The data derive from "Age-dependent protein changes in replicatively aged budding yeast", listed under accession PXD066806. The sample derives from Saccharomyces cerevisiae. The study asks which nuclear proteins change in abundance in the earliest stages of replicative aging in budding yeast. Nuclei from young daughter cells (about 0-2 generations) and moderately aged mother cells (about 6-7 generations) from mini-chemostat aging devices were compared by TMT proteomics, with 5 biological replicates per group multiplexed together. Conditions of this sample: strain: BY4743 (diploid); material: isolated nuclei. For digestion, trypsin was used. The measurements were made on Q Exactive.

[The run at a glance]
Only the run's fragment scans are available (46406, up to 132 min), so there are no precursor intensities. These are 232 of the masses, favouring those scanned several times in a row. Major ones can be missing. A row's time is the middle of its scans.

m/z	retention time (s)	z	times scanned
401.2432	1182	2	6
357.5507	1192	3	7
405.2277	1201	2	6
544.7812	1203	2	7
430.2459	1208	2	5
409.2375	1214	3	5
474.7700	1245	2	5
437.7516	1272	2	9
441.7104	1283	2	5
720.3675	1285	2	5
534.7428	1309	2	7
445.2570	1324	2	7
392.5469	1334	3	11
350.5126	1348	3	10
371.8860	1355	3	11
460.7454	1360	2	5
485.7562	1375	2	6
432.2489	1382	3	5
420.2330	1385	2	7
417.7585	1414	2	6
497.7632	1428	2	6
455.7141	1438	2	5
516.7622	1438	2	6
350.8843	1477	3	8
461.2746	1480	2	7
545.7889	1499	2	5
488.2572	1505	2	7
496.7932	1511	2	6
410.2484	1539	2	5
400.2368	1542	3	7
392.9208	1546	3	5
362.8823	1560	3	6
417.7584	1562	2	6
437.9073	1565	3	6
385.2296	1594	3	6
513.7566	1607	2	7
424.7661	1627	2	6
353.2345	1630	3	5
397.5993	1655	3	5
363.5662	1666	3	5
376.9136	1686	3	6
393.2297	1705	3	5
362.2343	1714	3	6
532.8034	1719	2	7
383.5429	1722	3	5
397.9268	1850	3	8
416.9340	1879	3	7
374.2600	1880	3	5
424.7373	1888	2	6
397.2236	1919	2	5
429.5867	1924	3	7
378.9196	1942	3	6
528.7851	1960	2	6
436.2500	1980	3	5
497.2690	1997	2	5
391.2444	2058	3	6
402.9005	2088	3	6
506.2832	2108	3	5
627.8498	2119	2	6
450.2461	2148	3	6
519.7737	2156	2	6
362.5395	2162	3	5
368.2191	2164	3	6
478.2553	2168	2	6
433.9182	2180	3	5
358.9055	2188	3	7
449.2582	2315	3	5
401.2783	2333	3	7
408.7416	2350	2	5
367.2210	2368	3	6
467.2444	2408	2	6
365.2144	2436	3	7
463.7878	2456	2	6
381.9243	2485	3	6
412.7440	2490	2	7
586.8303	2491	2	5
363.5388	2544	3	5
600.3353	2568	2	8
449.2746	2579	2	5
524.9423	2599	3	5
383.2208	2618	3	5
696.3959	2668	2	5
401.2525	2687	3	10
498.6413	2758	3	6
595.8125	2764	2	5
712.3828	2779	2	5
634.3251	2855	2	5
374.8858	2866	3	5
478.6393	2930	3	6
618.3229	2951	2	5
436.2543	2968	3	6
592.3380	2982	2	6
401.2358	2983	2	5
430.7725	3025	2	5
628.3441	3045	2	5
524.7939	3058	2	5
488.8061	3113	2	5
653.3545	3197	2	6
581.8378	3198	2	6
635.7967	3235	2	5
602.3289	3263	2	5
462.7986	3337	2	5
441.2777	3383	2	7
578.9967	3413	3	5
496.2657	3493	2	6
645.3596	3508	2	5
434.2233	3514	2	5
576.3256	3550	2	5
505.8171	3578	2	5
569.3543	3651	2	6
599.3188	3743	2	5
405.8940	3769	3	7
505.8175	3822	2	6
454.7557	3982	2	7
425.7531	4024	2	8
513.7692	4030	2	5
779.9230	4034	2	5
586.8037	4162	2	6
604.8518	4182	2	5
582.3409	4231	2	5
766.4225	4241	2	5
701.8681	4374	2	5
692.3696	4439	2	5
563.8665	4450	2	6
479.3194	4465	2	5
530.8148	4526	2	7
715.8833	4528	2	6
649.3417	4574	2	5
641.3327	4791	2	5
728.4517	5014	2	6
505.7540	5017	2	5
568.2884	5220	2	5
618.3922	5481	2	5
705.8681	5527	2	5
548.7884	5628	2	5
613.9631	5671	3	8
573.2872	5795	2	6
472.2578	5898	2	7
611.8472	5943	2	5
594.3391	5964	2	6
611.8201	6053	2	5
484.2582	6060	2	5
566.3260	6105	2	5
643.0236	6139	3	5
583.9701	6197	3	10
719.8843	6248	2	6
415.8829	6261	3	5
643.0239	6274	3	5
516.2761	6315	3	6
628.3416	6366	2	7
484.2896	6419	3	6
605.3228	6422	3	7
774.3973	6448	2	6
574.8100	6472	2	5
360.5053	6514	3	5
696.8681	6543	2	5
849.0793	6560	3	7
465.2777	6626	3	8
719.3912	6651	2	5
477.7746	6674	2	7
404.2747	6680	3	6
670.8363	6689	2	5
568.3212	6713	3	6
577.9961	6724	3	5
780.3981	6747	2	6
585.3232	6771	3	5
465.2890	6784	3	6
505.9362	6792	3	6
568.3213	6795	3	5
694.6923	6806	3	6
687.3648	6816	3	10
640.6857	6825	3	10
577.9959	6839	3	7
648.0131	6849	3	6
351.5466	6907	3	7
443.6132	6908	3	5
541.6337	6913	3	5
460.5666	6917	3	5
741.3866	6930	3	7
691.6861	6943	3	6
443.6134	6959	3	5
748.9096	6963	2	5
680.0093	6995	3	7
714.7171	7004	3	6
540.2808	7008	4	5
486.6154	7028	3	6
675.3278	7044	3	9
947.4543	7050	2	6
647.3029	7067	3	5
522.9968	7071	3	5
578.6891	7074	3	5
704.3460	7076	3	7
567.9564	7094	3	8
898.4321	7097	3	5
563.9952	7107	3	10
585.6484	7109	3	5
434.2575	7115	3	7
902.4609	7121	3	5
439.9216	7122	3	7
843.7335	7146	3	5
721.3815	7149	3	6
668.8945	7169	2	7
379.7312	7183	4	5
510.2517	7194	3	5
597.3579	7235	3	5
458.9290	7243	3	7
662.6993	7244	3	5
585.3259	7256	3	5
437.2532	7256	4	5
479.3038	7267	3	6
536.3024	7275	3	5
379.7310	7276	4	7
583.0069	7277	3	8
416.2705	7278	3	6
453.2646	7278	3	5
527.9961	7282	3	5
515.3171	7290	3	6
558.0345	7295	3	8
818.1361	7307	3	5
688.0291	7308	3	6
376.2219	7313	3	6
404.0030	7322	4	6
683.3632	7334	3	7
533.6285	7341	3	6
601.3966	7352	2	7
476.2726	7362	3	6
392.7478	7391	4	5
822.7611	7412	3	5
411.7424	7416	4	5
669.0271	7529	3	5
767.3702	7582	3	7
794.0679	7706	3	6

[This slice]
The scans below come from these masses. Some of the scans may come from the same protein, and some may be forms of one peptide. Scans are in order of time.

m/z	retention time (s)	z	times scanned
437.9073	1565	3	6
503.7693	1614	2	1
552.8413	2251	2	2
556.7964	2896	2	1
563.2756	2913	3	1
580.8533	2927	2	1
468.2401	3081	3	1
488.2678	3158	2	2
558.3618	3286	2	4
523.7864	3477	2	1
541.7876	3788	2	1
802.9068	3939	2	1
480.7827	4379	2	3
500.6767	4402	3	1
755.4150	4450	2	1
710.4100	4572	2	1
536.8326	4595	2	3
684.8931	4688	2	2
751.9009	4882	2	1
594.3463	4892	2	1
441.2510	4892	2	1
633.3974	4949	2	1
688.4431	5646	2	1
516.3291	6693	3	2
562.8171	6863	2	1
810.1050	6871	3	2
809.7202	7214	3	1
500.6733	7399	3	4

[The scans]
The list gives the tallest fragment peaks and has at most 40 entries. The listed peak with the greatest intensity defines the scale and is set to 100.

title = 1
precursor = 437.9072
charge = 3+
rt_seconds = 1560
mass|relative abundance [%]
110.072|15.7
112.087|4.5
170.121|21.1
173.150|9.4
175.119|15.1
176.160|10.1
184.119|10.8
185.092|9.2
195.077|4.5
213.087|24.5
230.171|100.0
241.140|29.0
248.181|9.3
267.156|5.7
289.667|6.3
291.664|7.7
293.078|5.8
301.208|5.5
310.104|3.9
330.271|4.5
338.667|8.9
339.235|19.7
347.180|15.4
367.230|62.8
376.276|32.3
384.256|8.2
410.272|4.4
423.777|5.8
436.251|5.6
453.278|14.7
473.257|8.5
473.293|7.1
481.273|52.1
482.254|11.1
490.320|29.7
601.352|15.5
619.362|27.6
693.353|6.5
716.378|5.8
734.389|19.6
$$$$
Top hit: (tmt)-HNPDENK(tmt), probability 0.99
Fragment assignments: 230.171 whole tag, 367.230 b1, 481.273 b2, 376.276 y1, 490.320 y2, 241.140 b2++, 619.362 y3, 213.087 PD internal, 339.235 a1, 734.389 y4, 110.072 imm(H), 601.352 y3-H2O, 347.180 b4++, 453.278 a2, 184.119 b1++, 185.092 PD-CO internal, 338.667 b4-NH3++, 473.293 y2-NH3, 693.353 b4, 289.667 b3++, 716.378 y4-H2O

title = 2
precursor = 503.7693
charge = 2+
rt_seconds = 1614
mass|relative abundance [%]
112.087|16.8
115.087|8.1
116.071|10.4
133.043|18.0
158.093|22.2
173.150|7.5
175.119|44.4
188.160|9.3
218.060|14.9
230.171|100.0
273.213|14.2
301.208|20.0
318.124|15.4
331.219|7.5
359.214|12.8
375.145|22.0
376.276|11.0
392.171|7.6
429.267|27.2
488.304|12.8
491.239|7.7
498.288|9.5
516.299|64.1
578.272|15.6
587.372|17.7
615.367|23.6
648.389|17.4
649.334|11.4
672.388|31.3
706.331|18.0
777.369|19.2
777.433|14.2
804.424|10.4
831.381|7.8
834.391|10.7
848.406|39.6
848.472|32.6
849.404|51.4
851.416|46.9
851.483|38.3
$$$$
Top hit: (tmt)-AQSVGC(cam)R, probability 0.99
Fragment assignments: 230.171 whole tag, 516.299 b3, 175.119 y1, 672.388 b5, 429.267 b2, 615.367 b4, 158.093 y1-NH3, 375.145 y3-NH3, 301.208 b1, 706.331 y6, 133.043 imm(C(cam)), 587.372 a4, 112.087 imm(R-NH3), 578.272 y5, 318.124 y2-NH3, 273.213 a1, 488.304 a3, 498.288 b3-H2O, 491.239 y4, 392.171 y3

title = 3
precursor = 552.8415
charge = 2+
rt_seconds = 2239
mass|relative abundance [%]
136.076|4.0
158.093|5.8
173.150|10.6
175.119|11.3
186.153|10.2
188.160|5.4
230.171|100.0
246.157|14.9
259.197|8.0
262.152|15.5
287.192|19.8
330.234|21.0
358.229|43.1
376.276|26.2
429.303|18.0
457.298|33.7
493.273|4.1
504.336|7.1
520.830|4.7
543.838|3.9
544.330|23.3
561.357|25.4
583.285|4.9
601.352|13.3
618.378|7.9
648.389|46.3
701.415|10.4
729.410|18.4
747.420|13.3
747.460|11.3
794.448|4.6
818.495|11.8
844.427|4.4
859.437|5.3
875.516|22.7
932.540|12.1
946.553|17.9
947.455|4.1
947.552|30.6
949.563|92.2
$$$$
Top hit: (tmt)-GAVSGQK(tmt), probability 0.99
Fragment assignments: 230.171 whole tag, 648.389 y4, 358.229 b2, 457.298 b3, 376.276 y1, 561.357 y3, 544.330 b4, 330.234 a2, 287.192 b1, 729.410 b6, 429.303 a3, 601.352 b5, 818.495 y6, 747.460 y5, 701.415 a6, 259.197 a1, 504.336 y2, 543.838 precursor-H2O++

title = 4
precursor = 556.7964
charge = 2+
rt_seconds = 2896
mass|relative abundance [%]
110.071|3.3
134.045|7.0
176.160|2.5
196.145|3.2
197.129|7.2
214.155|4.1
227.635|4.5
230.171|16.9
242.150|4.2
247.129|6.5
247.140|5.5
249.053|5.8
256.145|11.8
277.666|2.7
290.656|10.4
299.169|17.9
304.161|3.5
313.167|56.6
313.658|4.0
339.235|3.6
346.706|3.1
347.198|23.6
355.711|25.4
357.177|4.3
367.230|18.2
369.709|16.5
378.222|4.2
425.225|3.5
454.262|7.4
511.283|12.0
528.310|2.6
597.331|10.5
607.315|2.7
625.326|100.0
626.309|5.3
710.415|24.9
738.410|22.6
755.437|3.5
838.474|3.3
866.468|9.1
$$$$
Top hit: (tmt)-HSGNIQLD, probability 0.99
Fragment assignments: 625.326 b4, 313.167 b4++, 710.415 a5, 738.410 b5, 367.230 b1, 230.171 whole tag, 369.709 b5++, 511.283 b3, 597.331 a4, 866.468 b6, 454.262 b2, 134.045 y1, 247.129 y2, 357.177 y3-H2O, 242.150 IQ internal, 214.155 IQ-CO internal, 339.235 a1, 304.161 b4-H2O++, 425.225 b6-NH3++, 838.474 a6, 110.071 imm(H), 607.315 b4-H2O

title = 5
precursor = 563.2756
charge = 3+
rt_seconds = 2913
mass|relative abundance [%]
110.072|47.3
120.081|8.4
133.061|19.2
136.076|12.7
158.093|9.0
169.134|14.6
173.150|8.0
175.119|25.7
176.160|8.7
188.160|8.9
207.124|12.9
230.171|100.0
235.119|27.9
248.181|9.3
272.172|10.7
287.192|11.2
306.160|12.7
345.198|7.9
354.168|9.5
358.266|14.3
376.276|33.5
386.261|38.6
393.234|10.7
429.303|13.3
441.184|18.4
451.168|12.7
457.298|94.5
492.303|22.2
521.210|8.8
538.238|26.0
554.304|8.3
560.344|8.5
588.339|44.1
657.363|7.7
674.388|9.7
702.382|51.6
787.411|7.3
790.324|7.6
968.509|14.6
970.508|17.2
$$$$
Top hit: (tmt)-GVAMNPVDHPHGGGN, probability 0.99
Fragment assignments: 230.171 whole tag, 457.298 b3, 702.382 b5, 110.072 imm(H), 588.339 b4, 386.261 b2, 235.119 HP internal, 538.238 y6, 133.061 y1, 441.184 y5, 358.266 a2, 429.303 a3, 207.124 HP-CO internal, 287.192 b1, 674.388 a5, 521.210 y6-NH3, 560.344 a4, 790.324 y8

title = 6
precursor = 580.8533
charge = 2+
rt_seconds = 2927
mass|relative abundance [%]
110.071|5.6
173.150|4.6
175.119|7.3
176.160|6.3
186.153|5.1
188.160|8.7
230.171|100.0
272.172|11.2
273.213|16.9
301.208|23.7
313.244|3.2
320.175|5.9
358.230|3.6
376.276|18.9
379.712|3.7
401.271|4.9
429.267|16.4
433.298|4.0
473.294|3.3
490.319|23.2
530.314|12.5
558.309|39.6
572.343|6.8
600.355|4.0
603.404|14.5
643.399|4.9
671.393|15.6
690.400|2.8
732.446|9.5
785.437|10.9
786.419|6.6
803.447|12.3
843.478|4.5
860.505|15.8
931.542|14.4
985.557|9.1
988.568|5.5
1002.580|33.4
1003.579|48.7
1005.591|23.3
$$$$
Top hit: (tmt)-AGIEQGK(tmt), probability 0.90
Fragment assignments: 230.171 whole tag, 301.208 b1, 376.276 y1, 273.213 a1, 860.505 y6, 785.437 b6, 572.343 precursor-NH3++, 843.478 y6-NH3, 433.298 y2, 600.355 b4, 358.230 b2, 690.400 y4

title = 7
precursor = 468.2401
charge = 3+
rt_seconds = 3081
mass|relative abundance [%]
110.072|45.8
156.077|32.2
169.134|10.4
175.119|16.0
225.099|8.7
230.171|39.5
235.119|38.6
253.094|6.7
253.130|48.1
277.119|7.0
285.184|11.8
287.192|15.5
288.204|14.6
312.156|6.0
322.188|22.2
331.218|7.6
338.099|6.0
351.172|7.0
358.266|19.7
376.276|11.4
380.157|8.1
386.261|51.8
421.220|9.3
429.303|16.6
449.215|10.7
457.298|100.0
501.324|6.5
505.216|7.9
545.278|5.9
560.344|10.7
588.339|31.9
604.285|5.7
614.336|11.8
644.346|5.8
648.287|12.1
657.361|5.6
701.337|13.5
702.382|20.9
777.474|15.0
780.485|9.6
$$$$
Compared with scan 5, this peptide measures about 285.11 Da lighter. Shared peaks include that scan's b1, b2, b3, b4 and b5. Shifted by that mass: that scan's y5 to 156.077 (y1 here), y6 to 253.130 (y2 here), y8 to 505.216 (y4 here).
Top hit: (tmt)-GVAMNPVDHPH, probability 0.99
Fragment assignments: 457.298 b3, 386.261 b2, 253.130 y2, 110.072 imm(H), 230.171 whole tag, 235.119 y2-H2O, 156.077 y1, 588.339 b4, 702.382 b5, 358.266 a2, 429.303 a3, 287.192 b1, 701.337 y6, 560.344 a4, 449.215 PVDH internal, 225.099 DH-CO internal, 505.216 y4, 351.172 y6++, 253.094 DH internal, 312.156 PVD internal, 604.285 y5

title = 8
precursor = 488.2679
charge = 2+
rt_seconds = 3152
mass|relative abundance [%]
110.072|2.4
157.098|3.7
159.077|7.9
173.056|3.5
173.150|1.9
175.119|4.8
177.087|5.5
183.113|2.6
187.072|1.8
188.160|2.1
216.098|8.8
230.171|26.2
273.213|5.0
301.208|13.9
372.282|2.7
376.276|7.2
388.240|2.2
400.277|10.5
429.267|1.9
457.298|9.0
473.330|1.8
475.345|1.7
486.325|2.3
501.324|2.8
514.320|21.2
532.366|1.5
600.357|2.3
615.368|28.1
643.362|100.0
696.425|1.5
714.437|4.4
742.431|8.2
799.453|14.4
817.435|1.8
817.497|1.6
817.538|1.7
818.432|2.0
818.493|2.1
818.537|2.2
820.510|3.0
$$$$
Top hit: (tmt)-AVGGEVGAS, probability 0.99
Fragment assignments: 643.362 b5, 615.368 a5, 230.171 whole tag, 514.320 b4, 799.453 b7, 301.208 b1, 400.277 b2, 457.298 b3, 216.098 y3-H2O, 742.431 b6, 159.077 y2-H2O, 177.087 y2, 273.213 a1, 714.437 a6, 157.098 VG internal, 372.282 a2, 486.325 a4, 187.072 GE internal

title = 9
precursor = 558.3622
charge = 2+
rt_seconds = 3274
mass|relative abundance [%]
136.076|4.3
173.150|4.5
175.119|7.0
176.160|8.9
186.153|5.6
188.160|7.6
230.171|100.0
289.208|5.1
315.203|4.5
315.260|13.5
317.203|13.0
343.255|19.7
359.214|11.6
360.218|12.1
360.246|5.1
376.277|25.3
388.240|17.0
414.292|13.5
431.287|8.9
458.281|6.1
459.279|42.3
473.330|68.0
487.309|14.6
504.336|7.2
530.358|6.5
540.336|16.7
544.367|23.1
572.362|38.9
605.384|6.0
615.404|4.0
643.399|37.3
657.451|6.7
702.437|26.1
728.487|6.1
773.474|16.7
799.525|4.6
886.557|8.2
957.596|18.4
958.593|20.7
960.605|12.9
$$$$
Top hit: (tmt)-SAALAPK(tmt), probability 0.99
Fragment assignments: 230.171 whole tag, 473.330 y2, 459.279 b3, 572.362 b4, 643.399 b5, 376.277 y1, 544.367 y3, 388.240 b2, 317.203 b1, 431.287 a3, 657.451 y4, 728.487 y5, 289.208 a1, 360.246 a2, 799.525 y6, 615.404 a5

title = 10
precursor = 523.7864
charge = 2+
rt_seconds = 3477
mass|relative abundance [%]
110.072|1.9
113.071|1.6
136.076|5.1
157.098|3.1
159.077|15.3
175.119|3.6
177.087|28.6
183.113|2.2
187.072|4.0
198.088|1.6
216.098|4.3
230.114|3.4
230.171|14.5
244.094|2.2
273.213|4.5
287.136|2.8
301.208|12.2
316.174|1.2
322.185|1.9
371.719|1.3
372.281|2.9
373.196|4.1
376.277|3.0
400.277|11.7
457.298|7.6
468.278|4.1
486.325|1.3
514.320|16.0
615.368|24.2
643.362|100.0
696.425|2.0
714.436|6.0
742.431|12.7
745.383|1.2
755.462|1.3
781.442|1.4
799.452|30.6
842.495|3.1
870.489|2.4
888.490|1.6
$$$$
Against scan 8, the neutral mass is about 71.04 Da heavier. Shared peaks include scan 8's b1, b2, b3, b4, b5, b6 and b7.
Top hit: (tmt)-AVGGEVGASA, probability 0.99
Fragment assignments: 643.362 b5, 799.452 b7, 177.087 y2, 615.368 a5, 514.320 b4, 159.077 y2-H2O, 230.171 whole tag, 742.431 b6, 301.208 b1, 400.277 b2, 457.298 b3, 714.436 a6, 273.213 a1, 216.098 GAS internal, 187.072 GE internal, 230.114 y3-H2O, 842.495 a8, 157.098 VG internal, 372.281 a2, 287.136 y4-H2O, 870.489 b8, 244.094 GGE internal, 198.088 GAS-H2O internal, 781.442 b7-H2O, 486.325 a4

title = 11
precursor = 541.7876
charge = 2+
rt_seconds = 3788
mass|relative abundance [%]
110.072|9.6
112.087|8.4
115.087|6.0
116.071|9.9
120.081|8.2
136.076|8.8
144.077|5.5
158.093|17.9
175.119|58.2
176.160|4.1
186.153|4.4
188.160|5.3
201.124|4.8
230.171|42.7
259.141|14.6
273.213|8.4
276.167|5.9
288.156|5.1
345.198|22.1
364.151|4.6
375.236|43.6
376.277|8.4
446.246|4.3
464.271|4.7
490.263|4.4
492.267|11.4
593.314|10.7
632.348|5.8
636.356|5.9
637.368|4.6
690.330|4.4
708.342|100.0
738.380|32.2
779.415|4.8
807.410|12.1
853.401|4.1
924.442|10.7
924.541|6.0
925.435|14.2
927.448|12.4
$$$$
Top hit: (tmt)-DFTDVTR, probability 0.99
Fragment assignments: 708.342 b4, 175.119 y1, 375.236 y3, 230.171 whole tag, 738.380 y6, 345.198 b1, 158.093 y1-NH3, 259.141 y2-NH3, 807.410 b5, 492.267 b2, 593.314 b3, 112.087 imm(R-NH3), 120.081 imm(F), 276.167 y2, 201.124 VT internal, 779.415 a5, 464.271 a2, 364.151 FTD internal, 490.263 y4, 690.330 b4-H2O

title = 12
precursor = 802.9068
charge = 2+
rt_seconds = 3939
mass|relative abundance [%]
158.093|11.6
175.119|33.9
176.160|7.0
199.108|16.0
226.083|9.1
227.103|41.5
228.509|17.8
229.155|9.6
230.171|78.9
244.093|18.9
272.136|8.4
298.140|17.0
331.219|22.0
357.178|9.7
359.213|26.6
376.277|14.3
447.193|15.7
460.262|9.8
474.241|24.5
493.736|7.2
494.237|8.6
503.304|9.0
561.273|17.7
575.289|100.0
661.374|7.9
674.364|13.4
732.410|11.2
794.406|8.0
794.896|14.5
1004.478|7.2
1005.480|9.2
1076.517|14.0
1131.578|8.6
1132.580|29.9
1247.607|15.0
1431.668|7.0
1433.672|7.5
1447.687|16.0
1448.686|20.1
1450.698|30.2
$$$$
Top hit: (tmt)-EDSLENSALQNR, probability 0.99
Fragment assignments: 230.171 whole tag, 175.119 y1, 359.213 b1, 474.241 b2, 331.219 a1, 561.273 b3, 674.364 b4, 158.093 y1-NH3, 357.178 LEN internal, 1131.578 y10, 272.136 y2-NH3, 1004.478 b7

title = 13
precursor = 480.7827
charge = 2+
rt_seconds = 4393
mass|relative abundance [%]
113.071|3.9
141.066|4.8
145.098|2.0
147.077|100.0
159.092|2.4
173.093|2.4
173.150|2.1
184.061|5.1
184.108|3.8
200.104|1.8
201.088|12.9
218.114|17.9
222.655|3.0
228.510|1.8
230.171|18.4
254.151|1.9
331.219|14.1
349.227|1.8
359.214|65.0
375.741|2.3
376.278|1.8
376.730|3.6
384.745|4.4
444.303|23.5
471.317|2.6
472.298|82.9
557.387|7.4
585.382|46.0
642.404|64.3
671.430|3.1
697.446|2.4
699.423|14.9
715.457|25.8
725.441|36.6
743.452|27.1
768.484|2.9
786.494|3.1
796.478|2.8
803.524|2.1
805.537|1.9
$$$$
Top hit: (tmt)-EILGTAQ, probability 0.99
Fragment assignments: 147.077 y1, 472.298 b2, 359.214 b1, 642.404 b4, 585.382 b3, 725.441 b5-H2O, 743.452 b5, 715.457 a5, 444.303 a2, 230.171 whole tag, 218.114 y2, 331.219 a1, 201.088 y2-NH3, 557.387 a3, 796.478 b6-H2O, 173.093 TA internal, 145.098 TA-CO internal, 200.104 y2-H2O

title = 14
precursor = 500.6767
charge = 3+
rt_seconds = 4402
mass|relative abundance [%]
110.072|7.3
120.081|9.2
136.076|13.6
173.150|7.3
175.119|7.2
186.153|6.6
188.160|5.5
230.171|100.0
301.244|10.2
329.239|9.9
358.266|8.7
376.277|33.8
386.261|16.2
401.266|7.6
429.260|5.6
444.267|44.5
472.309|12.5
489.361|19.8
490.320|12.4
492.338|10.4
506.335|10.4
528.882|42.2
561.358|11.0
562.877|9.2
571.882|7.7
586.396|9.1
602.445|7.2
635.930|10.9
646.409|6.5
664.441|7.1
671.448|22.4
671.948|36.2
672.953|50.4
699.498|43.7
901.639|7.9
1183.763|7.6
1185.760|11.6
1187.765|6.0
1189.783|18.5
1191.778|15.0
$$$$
Top hit: (tmt)-VDK(tmt)PLLK(tmt), probability 0.99
Fragment assignments: 230.171 whole tag, 444.267 b2, 699.498 y4, 528.882 y5++, 376.277 y1, 489.361 y2, 506.335 b5++, 301.244 a1, 329.239 b1, 562.877 b6++, 586.396 y6++, 358.266 y1-H2O, 401.266 b3++, 602.445 y3

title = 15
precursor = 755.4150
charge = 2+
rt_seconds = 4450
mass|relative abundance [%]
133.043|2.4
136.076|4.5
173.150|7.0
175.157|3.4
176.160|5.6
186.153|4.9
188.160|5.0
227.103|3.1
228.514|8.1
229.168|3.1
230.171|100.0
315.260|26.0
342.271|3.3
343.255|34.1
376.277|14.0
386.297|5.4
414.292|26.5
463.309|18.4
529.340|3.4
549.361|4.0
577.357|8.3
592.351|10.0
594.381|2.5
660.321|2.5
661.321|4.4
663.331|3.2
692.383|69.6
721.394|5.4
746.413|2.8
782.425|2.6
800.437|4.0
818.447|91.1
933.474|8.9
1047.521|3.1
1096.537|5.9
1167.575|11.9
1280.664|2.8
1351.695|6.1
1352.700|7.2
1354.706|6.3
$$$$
Top hit: (tmt)-IAYDPEESK(tmt), probability 0.99
Fragment assignments: 230.171 whole tag, 818.447 y5, 692.383 b4, 343.255 b1, 414.292 b2, 315.260 a1, 463.309 y2, 376.277 y1, 1167.575 y8, 592.351 y3, 933.474 y6, 577.357 b3, 1096.537 y7, 386.297 a2, 721.394 y4, 136.076 imm(Y), 549.361 a3, 800.437 y5-H2O, 227.103 PE internal, 1047.521 b7, 746.413 precursor-H2O++

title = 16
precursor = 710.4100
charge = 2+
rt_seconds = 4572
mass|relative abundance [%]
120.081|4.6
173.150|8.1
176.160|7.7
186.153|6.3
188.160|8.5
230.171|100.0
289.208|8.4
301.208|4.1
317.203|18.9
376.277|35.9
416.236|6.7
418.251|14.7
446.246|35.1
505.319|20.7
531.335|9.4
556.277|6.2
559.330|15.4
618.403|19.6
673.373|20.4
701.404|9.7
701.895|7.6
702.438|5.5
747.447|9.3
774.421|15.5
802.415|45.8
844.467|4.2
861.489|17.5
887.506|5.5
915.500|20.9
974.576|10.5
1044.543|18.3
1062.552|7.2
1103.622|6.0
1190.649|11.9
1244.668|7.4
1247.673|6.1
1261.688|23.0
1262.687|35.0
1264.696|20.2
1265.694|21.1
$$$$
Top hit: (tmt)-SELNELEK(tmt), probability 0.99
Fragment assignments: 230.171 whole tag, 802.415 b5, 376.277 y1, 446.246 b2, 915.500 b6, 505.319 y2, 673.373 b4, 618.403 y3, 317.203 b1, 1044.543 b7, 861.489 y5, 774.421 a5, 559.330 b3, 418.251 a2, 974.576 y6, 701.404 precursor-H2O++, 531.335 a3, 747.447 y4, 289.208 a1, 701.895 precursor-NH3++, 1103.622 y7, 887.506 a6, 844.467 y5-NH3

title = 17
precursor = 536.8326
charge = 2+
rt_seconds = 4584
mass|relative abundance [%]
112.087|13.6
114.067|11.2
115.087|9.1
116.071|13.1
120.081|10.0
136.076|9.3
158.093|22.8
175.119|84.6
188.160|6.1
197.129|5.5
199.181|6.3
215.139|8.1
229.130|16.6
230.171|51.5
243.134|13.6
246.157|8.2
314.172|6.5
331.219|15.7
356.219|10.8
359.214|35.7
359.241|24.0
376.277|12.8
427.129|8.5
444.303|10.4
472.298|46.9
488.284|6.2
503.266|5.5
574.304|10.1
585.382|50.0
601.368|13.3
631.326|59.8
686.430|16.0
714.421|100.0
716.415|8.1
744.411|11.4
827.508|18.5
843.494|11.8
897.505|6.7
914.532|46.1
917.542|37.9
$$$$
Top hit: (tmt)-EIIEIAR, probability 0.99
Fragment assignments: 714.421 b4, 175.119 y1, 230.171 whole tag, 585.382 b3, 472.298 b2, 359.214 b1, 359.241 y3, 158.093 y1-NH3, 827.508 b5, 229.130 y2-NH3, 686.430 a4, 331.219 a1, 112.087 imm(R-NH3), 243.134 IE internal, 601.368 y5, 356.219 IIE internal, 444.303 a2, 246.157 y2, 215.139 IE-CO internal, 314.172 EIA internal, 488.284 y4

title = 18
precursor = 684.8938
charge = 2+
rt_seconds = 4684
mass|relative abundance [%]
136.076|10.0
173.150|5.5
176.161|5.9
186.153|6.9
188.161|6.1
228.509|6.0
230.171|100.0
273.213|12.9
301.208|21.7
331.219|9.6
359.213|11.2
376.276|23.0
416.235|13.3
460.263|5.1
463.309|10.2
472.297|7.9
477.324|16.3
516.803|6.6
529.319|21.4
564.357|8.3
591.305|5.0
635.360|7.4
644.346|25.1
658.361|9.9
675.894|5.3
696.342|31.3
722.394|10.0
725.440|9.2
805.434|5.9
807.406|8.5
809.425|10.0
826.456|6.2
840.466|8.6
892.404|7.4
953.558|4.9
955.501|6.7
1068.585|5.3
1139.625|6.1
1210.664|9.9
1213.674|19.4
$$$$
Top hit: (tmt)-AIDEFSTK(tmt), probability 0.99
Fragment assignments: 230.171 whole tag, 376.276 y1, 301.208 b1, 529.319 b3, 477.324 y2, 273.213 a1, 658.361 b4, 840.466 y5, 564.357 y3, 955.501 y6, 805.434 b5, 675.894 precursor-H2O++, 1068.585 y7

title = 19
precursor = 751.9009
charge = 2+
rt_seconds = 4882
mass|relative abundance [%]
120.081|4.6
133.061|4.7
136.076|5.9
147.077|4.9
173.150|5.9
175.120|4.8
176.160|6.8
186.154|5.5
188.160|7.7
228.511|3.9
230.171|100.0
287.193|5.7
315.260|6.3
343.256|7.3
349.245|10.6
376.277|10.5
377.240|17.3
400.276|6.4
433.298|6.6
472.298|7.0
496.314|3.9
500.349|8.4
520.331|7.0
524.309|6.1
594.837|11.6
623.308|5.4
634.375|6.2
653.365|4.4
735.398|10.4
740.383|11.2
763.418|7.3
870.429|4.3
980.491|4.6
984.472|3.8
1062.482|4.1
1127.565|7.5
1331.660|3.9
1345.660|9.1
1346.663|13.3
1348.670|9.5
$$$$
Top hit: (tmt)-FFTDENSGK(tmt), probability 0.99
Fragment assignments: 230.171 whole tag, 377.240 b1, 740.383 b4, 349.245 a1, 376.277 y1, 763.418 y5, 520.331 y3, 433.298 y2, 634.375 y4, 524.309 b2, 120.081 imm(F), 496.314 a2

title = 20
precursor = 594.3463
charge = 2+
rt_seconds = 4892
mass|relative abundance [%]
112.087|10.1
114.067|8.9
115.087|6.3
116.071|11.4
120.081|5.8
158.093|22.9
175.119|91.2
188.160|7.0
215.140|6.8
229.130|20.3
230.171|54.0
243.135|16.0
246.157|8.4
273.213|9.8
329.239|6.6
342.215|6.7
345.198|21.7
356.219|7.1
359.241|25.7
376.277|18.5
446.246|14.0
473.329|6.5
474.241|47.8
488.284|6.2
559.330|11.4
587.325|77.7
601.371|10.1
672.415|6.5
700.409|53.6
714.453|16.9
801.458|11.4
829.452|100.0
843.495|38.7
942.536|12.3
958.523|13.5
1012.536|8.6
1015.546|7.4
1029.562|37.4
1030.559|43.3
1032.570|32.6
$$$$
Against scan 17, the neutral mass is about 115.03 Da heavier. Shared peaks include scan 17's y1, y2, y3, y4 and y5. Moved by the same mass: scan 17's b1 to 474.241 (b2 here), b2 to 587.325 (b3 here), b3 to 700.409 (b4 here), b4 to 829.452 (b5 here), b5 to 942.536 (b6 here).
Top hit: (tmt)-DEIIEIAR, probability 0.99
Fragment assignments: 829.452 b5, 175.119 y1, 587.325 b3, 230.171 whole tag, 700.409 b4, 474.241 b2, 843.495 y7, 359.241 y3, 158.093 y1-NH3, 345.198 b1, 229.130 y2-NH3, 714.453 y6, 243.135 EI internal, 446.246 a2, 942.536 b6, 801.458 a5, 559.330 a3, 601.371 y5, 112.087 imm(R-NH3), 246.157 y2, 356.219 EII internal, 215.140 EI-CO internal, 342.215 y3-NH3, 672.415 a4, 488.284 y4

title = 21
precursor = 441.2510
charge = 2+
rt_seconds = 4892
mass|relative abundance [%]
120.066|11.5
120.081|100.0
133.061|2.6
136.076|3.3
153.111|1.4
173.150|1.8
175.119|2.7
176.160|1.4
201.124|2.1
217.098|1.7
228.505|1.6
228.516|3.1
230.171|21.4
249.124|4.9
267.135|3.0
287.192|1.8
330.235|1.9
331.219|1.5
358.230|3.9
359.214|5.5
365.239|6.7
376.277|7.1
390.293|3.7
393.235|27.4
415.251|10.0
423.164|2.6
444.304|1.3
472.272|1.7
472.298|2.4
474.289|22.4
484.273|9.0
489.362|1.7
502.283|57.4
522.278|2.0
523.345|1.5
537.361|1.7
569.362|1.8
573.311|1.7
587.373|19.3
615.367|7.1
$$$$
Top hit: (tmt)-GAGSIFT, probability 0.99
Fragment assignments: 120.081 imm(F), 502.283 b4, 474.289 a4, 230.171 whole tag, 587.373 a5, 120.066 y1, 415.251 b3, 484.273 b4-H2O, 615.367 b5, 249.124 y2-H2O, 358.230 b2, 267.135 y2, 201.124 SI internal, 330.235 a2, 287.192 b1

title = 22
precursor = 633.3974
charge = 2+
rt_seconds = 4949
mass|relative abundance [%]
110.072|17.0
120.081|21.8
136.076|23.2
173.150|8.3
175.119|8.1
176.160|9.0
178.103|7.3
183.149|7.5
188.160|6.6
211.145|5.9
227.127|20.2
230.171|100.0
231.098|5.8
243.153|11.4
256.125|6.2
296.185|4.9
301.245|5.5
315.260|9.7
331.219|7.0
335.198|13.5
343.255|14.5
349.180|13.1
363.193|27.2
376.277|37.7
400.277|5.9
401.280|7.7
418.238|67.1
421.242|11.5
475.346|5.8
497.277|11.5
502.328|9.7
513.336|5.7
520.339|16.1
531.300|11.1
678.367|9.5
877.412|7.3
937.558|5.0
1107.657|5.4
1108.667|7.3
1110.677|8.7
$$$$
Top hit: (tmt)-TAEFIVK(tmt), probability 0.55; else (tmt)-YVADIVK(tmt), probability 0.45
Fragment assignments (top candidate): 230.171 whole tag, 376.277 y1, 120.081 imm(F), 531.300 b3, 678.367 b4, 331.219 b1, 475.346 y2

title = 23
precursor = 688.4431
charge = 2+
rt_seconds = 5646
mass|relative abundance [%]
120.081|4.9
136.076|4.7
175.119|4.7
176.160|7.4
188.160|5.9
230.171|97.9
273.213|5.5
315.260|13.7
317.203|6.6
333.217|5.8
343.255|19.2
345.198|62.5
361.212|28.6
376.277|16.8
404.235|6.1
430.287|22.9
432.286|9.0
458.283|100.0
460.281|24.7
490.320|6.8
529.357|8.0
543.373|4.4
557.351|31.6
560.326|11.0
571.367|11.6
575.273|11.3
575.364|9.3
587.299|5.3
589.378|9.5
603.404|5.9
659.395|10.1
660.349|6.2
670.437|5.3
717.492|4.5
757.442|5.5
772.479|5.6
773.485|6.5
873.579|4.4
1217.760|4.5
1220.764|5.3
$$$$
Top hit: unknown

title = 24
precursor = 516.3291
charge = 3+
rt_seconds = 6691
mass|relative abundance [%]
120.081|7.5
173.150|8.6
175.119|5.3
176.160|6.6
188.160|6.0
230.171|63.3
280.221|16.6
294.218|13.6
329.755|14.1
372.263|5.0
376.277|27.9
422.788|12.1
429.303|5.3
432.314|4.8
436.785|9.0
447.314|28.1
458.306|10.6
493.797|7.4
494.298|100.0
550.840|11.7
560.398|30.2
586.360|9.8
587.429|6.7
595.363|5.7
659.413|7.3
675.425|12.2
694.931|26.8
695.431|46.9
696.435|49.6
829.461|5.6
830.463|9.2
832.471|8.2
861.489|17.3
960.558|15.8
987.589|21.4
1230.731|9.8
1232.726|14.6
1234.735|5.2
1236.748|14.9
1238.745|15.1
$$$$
Top hit: (tmt)-K(tmt)VGEDIAK(tmt), probability 0.99
Fragment assignments: 494.298 b5++, 230.171 whole tag, 560.398 y3, 447.314 y2, 376.277 y1, 987.589 b5, 861.489 y6, 960.558 y7, 294.218 b1++, 675.425 y4, 550.840 b6++, 586.360 b7++, 436.785 b4++, 587.429 b1, 429.303 y2-H2O, 372.263 b3++

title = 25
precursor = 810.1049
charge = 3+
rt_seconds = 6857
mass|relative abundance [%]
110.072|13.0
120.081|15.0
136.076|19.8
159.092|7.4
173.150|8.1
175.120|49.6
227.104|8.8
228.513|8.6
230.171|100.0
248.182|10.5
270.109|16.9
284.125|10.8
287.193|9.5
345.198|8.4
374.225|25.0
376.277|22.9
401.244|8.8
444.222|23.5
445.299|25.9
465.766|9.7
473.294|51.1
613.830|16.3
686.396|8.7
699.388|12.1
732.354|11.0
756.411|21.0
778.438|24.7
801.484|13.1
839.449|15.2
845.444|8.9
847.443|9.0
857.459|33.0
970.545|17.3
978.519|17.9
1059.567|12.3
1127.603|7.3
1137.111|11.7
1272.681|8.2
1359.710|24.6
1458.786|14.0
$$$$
Top hit: (tmt)-GSVPEGTIVSNVEEK(tmt)PGDR, probability 0.99
Fragment assignments: 230.171 whole tag, 473.294 b3, 175.120 y1, 857.459 b7, 445.299 a3, 374.225 b2, 1359.710 y10, 444.222 y4, 756.411 b6, 978.519 y16++, 970.545 b8, 270.109 PGD internal, 839.449 b7-H2O, 1458.786 y11, 801.484 y5, 1059.567 y7, 699.388 b5, 284.125 PEG internal, 465.766 y6++, 287.193 b1, 401.244 y5++, 227.104 PE internal, 1272.681 y9, 1127.603 b18++

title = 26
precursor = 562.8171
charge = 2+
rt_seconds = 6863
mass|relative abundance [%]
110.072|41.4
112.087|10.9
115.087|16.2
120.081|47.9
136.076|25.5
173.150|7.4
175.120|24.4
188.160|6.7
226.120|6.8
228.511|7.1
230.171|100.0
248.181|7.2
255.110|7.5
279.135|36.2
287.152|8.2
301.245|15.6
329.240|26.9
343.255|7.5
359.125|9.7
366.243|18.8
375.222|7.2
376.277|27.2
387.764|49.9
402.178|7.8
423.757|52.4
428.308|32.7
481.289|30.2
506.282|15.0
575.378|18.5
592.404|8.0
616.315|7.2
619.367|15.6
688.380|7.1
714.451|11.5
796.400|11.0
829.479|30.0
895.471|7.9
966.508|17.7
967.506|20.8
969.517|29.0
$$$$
Top hit: (tmt)-VVFRDPY, probability 0.95
Fragment assignments: 230.171 whole tag, 423.757 b5++, 120.081 imm(F), 279.135 y2, 428.308 b2, 829.479 b5-NH3, 329.240 b1, 136.076 imm(Y), 366.243 b4++, 575.378 b3, 301.245 a1, 714.451 b4-NH3, 796.400 y6, 112.087 imm(R-NH3)

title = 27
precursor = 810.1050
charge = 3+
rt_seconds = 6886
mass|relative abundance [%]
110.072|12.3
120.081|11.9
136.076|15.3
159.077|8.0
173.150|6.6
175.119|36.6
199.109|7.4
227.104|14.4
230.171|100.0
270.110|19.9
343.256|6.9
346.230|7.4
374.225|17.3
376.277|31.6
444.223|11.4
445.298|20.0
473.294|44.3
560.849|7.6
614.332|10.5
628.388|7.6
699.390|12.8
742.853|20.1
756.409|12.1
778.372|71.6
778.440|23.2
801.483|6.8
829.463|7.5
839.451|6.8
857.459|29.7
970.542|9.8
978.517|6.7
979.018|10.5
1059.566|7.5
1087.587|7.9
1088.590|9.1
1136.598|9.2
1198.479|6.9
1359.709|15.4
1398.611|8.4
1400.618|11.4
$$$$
Same precursor as scan 25 and at about the same time. Recurring here: that scan's b7, b8, y1, y4, y5, y7, y10 and y16++.
Top hit: (tmt)-GSVPEGTIVSNVEEK(tmt)PGDR, probability 0.99
Fragment assignments: 230.171 whole tag, 473.294 b3, 175.119 y1, 857.459 b7, 445.298 a3, 270.110 PGD internal, 374.225 b2, 1359.709 y10, 699.390 b5, 756.409 b6, 444.223 y4, 979.018 y16++ 13C, 970.542 b8, 829.463 a7, 1059.566 y7, 346.230 a2, 801.483 y5, 839.451 b7-H2O, 978.517 y16++

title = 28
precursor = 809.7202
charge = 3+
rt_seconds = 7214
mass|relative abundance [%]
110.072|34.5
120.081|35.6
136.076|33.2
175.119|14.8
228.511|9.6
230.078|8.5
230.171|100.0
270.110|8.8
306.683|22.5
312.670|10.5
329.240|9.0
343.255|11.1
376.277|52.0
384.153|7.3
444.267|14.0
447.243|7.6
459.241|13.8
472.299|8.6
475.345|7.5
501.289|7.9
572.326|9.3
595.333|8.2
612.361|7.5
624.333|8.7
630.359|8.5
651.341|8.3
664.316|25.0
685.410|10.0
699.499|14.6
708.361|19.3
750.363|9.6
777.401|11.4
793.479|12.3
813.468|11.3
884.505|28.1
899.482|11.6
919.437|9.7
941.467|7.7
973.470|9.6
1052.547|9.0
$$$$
Top hit: (tmt)-GDFDLYPQ(deam)GYDPTDPSRPR selected as M+1, probability 0.40; else (tmt)-GDFDLYPQGYDPTDPSRPR selected as M+2, probability 0.20; else other, probability 0.40
Fragment assignments (top candidate): 230.171 whole tag, 120.081 imm(F), 136.076 imm(Y), 664.316 b4, 306.683 y5++, 175.119 y1, 777.401 b5, 595.333 y5-NH3, 612.361 y5

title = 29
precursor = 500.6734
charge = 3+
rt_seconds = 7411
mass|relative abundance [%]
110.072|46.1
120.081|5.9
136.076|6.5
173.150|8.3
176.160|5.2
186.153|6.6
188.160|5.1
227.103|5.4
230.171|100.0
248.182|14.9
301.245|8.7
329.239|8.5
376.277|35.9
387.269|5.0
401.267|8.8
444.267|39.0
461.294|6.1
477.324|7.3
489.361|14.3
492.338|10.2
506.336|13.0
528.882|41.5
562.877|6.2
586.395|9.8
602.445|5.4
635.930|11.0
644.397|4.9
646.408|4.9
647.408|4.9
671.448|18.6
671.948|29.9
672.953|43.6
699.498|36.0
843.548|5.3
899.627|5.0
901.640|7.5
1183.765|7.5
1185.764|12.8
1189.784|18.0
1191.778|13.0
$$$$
Same precursor as scan 14, but 50 min later. Recurring here: scan 14's b5++, b6++, y1, y2, y3, y4, y5++ and y6++.
Top hit: (tmt)-VDK(tmt)PLLK(tmt), probability 0.99
Fragment assignments: 230.171 whole tag, 528.882 y5++, 444.267 b2, 699.498 y4, 376.277 y1, 489.361 y2, 506.336 b5++, 586.395 y6++, 401.267 b3++, 301.245 a1, 329.239 b1, 562.877 b6++, 602.445 y3

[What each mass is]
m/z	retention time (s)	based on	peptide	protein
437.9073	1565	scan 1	(tmt)-HNPDENK(tmt)	RPL2B
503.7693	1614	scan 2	(tmt)-AQSVGC(cam)R	RPL12A
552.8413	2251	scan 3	(tmt)-GAVSGQK(tmt)	RPL2B
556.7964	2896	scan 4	(tmt)-HSGNIQLD	RPL12A
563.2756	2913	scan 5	(tmt)-GVAMNPVDHPHGGGN	RPL2B
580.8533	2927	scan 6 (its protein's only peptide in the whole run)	(tmt)-AGIEQGK(tmt)	MRP20 (rests on one peptide)
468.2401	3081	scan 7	(tmt)-GVAMNPVDHPH	RPL2B
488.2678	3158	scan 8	(tmt)-AVGGEVGAS	RPL12A
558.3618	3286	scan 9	(tmt)-SAALAPK(tmt)	RPL12A
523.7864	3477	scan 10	(tmt)-AVGGEVGASA	RPL12A
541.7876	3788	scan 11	(tmt)-DFTDVTR	PSG1
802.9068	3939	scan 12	(tmt)-EDSLENSALQNR	DNF2
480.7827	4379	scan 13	(tmt)-EILGTAQ	RPL12A
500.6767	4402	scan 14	(tmt)-VDK(tmt)PLLK(tmt)	RPL2B
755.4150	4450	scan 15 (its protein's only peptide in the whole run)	(tmt)-IAYDPEESK(tmt)	VPS74 (rests on one peptide)
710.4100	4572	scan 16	(tmt)-SELNELEK(tmt)	MRPL17
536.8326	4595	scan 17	(tmt)-EIIEIAR	RPL12A
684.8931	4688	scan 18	(tmt)-AIDEFSTK(tmt)	DNF2
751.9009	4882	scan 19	(tmt)-FFTDENSGK(tmt)	PSG1
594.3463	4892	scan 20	(tmt)-DEIIEIAR	RPL12A
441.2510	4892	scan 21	(tmt)-GAGSIFT	RPL2B
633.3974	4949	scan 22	(tmt)-TAEFIVK(tmt) (uncertain)	MRPL17, if the peptide is right
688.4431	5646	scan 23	no label	-
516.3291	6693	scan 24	(tmt)-K(tmt)VGEDIAK(tmt)	RPL12A
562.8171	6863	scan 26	(tmt)-VVFRDPY	RPL2B
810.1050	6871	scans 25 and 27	(tmt)-GSVPEGTIVSNVEEK(tmt)PGDR	RPL2B
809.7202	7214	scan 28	(tmt)-GDFDLYPQ(deam)GYDPTDPSRPR selected as M+1 (only a guess)	DNF2, if the peptide is right
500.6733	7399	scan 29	(tmt)-VDK(tmt)PLLK(tmt)	RPL2B

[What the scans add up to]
- Scans 1, 3, 5, 7, 14, 21, 25, 26, 27 and 29: 8 peptides of Large ribosomal subunit protein uL2B (RPL2B, P0CX46). These scans cover residues 11-17, 61-67, 105-123, 139-145, 175-181, 201-215 and 228-234 of its 254 residues.
- Scans 2, 4, 8, 9, 10, 13, 17, 20 and 24: 9 peptides of Large ribosomal subunit protein uL11A (RPL12A, P0CX53). These scans cover residues 17-31, 41-48, 100-114 and 131-142 of its 165 residues.
- Scans 11 and 19: 2 peptides of PMA1 stabilization in the Golgi protein 1 (PSG1, P36081). These scans cover residues 197-205 and 346-352 of its 392 residues.
- Scans 12 and 18: 2 peptides of Phospholipid-transporting ATPase DNF2 (DNF2, Q12675). These scans cover residues 182-201 of its 1612 residues. Scan 28 may belong here too.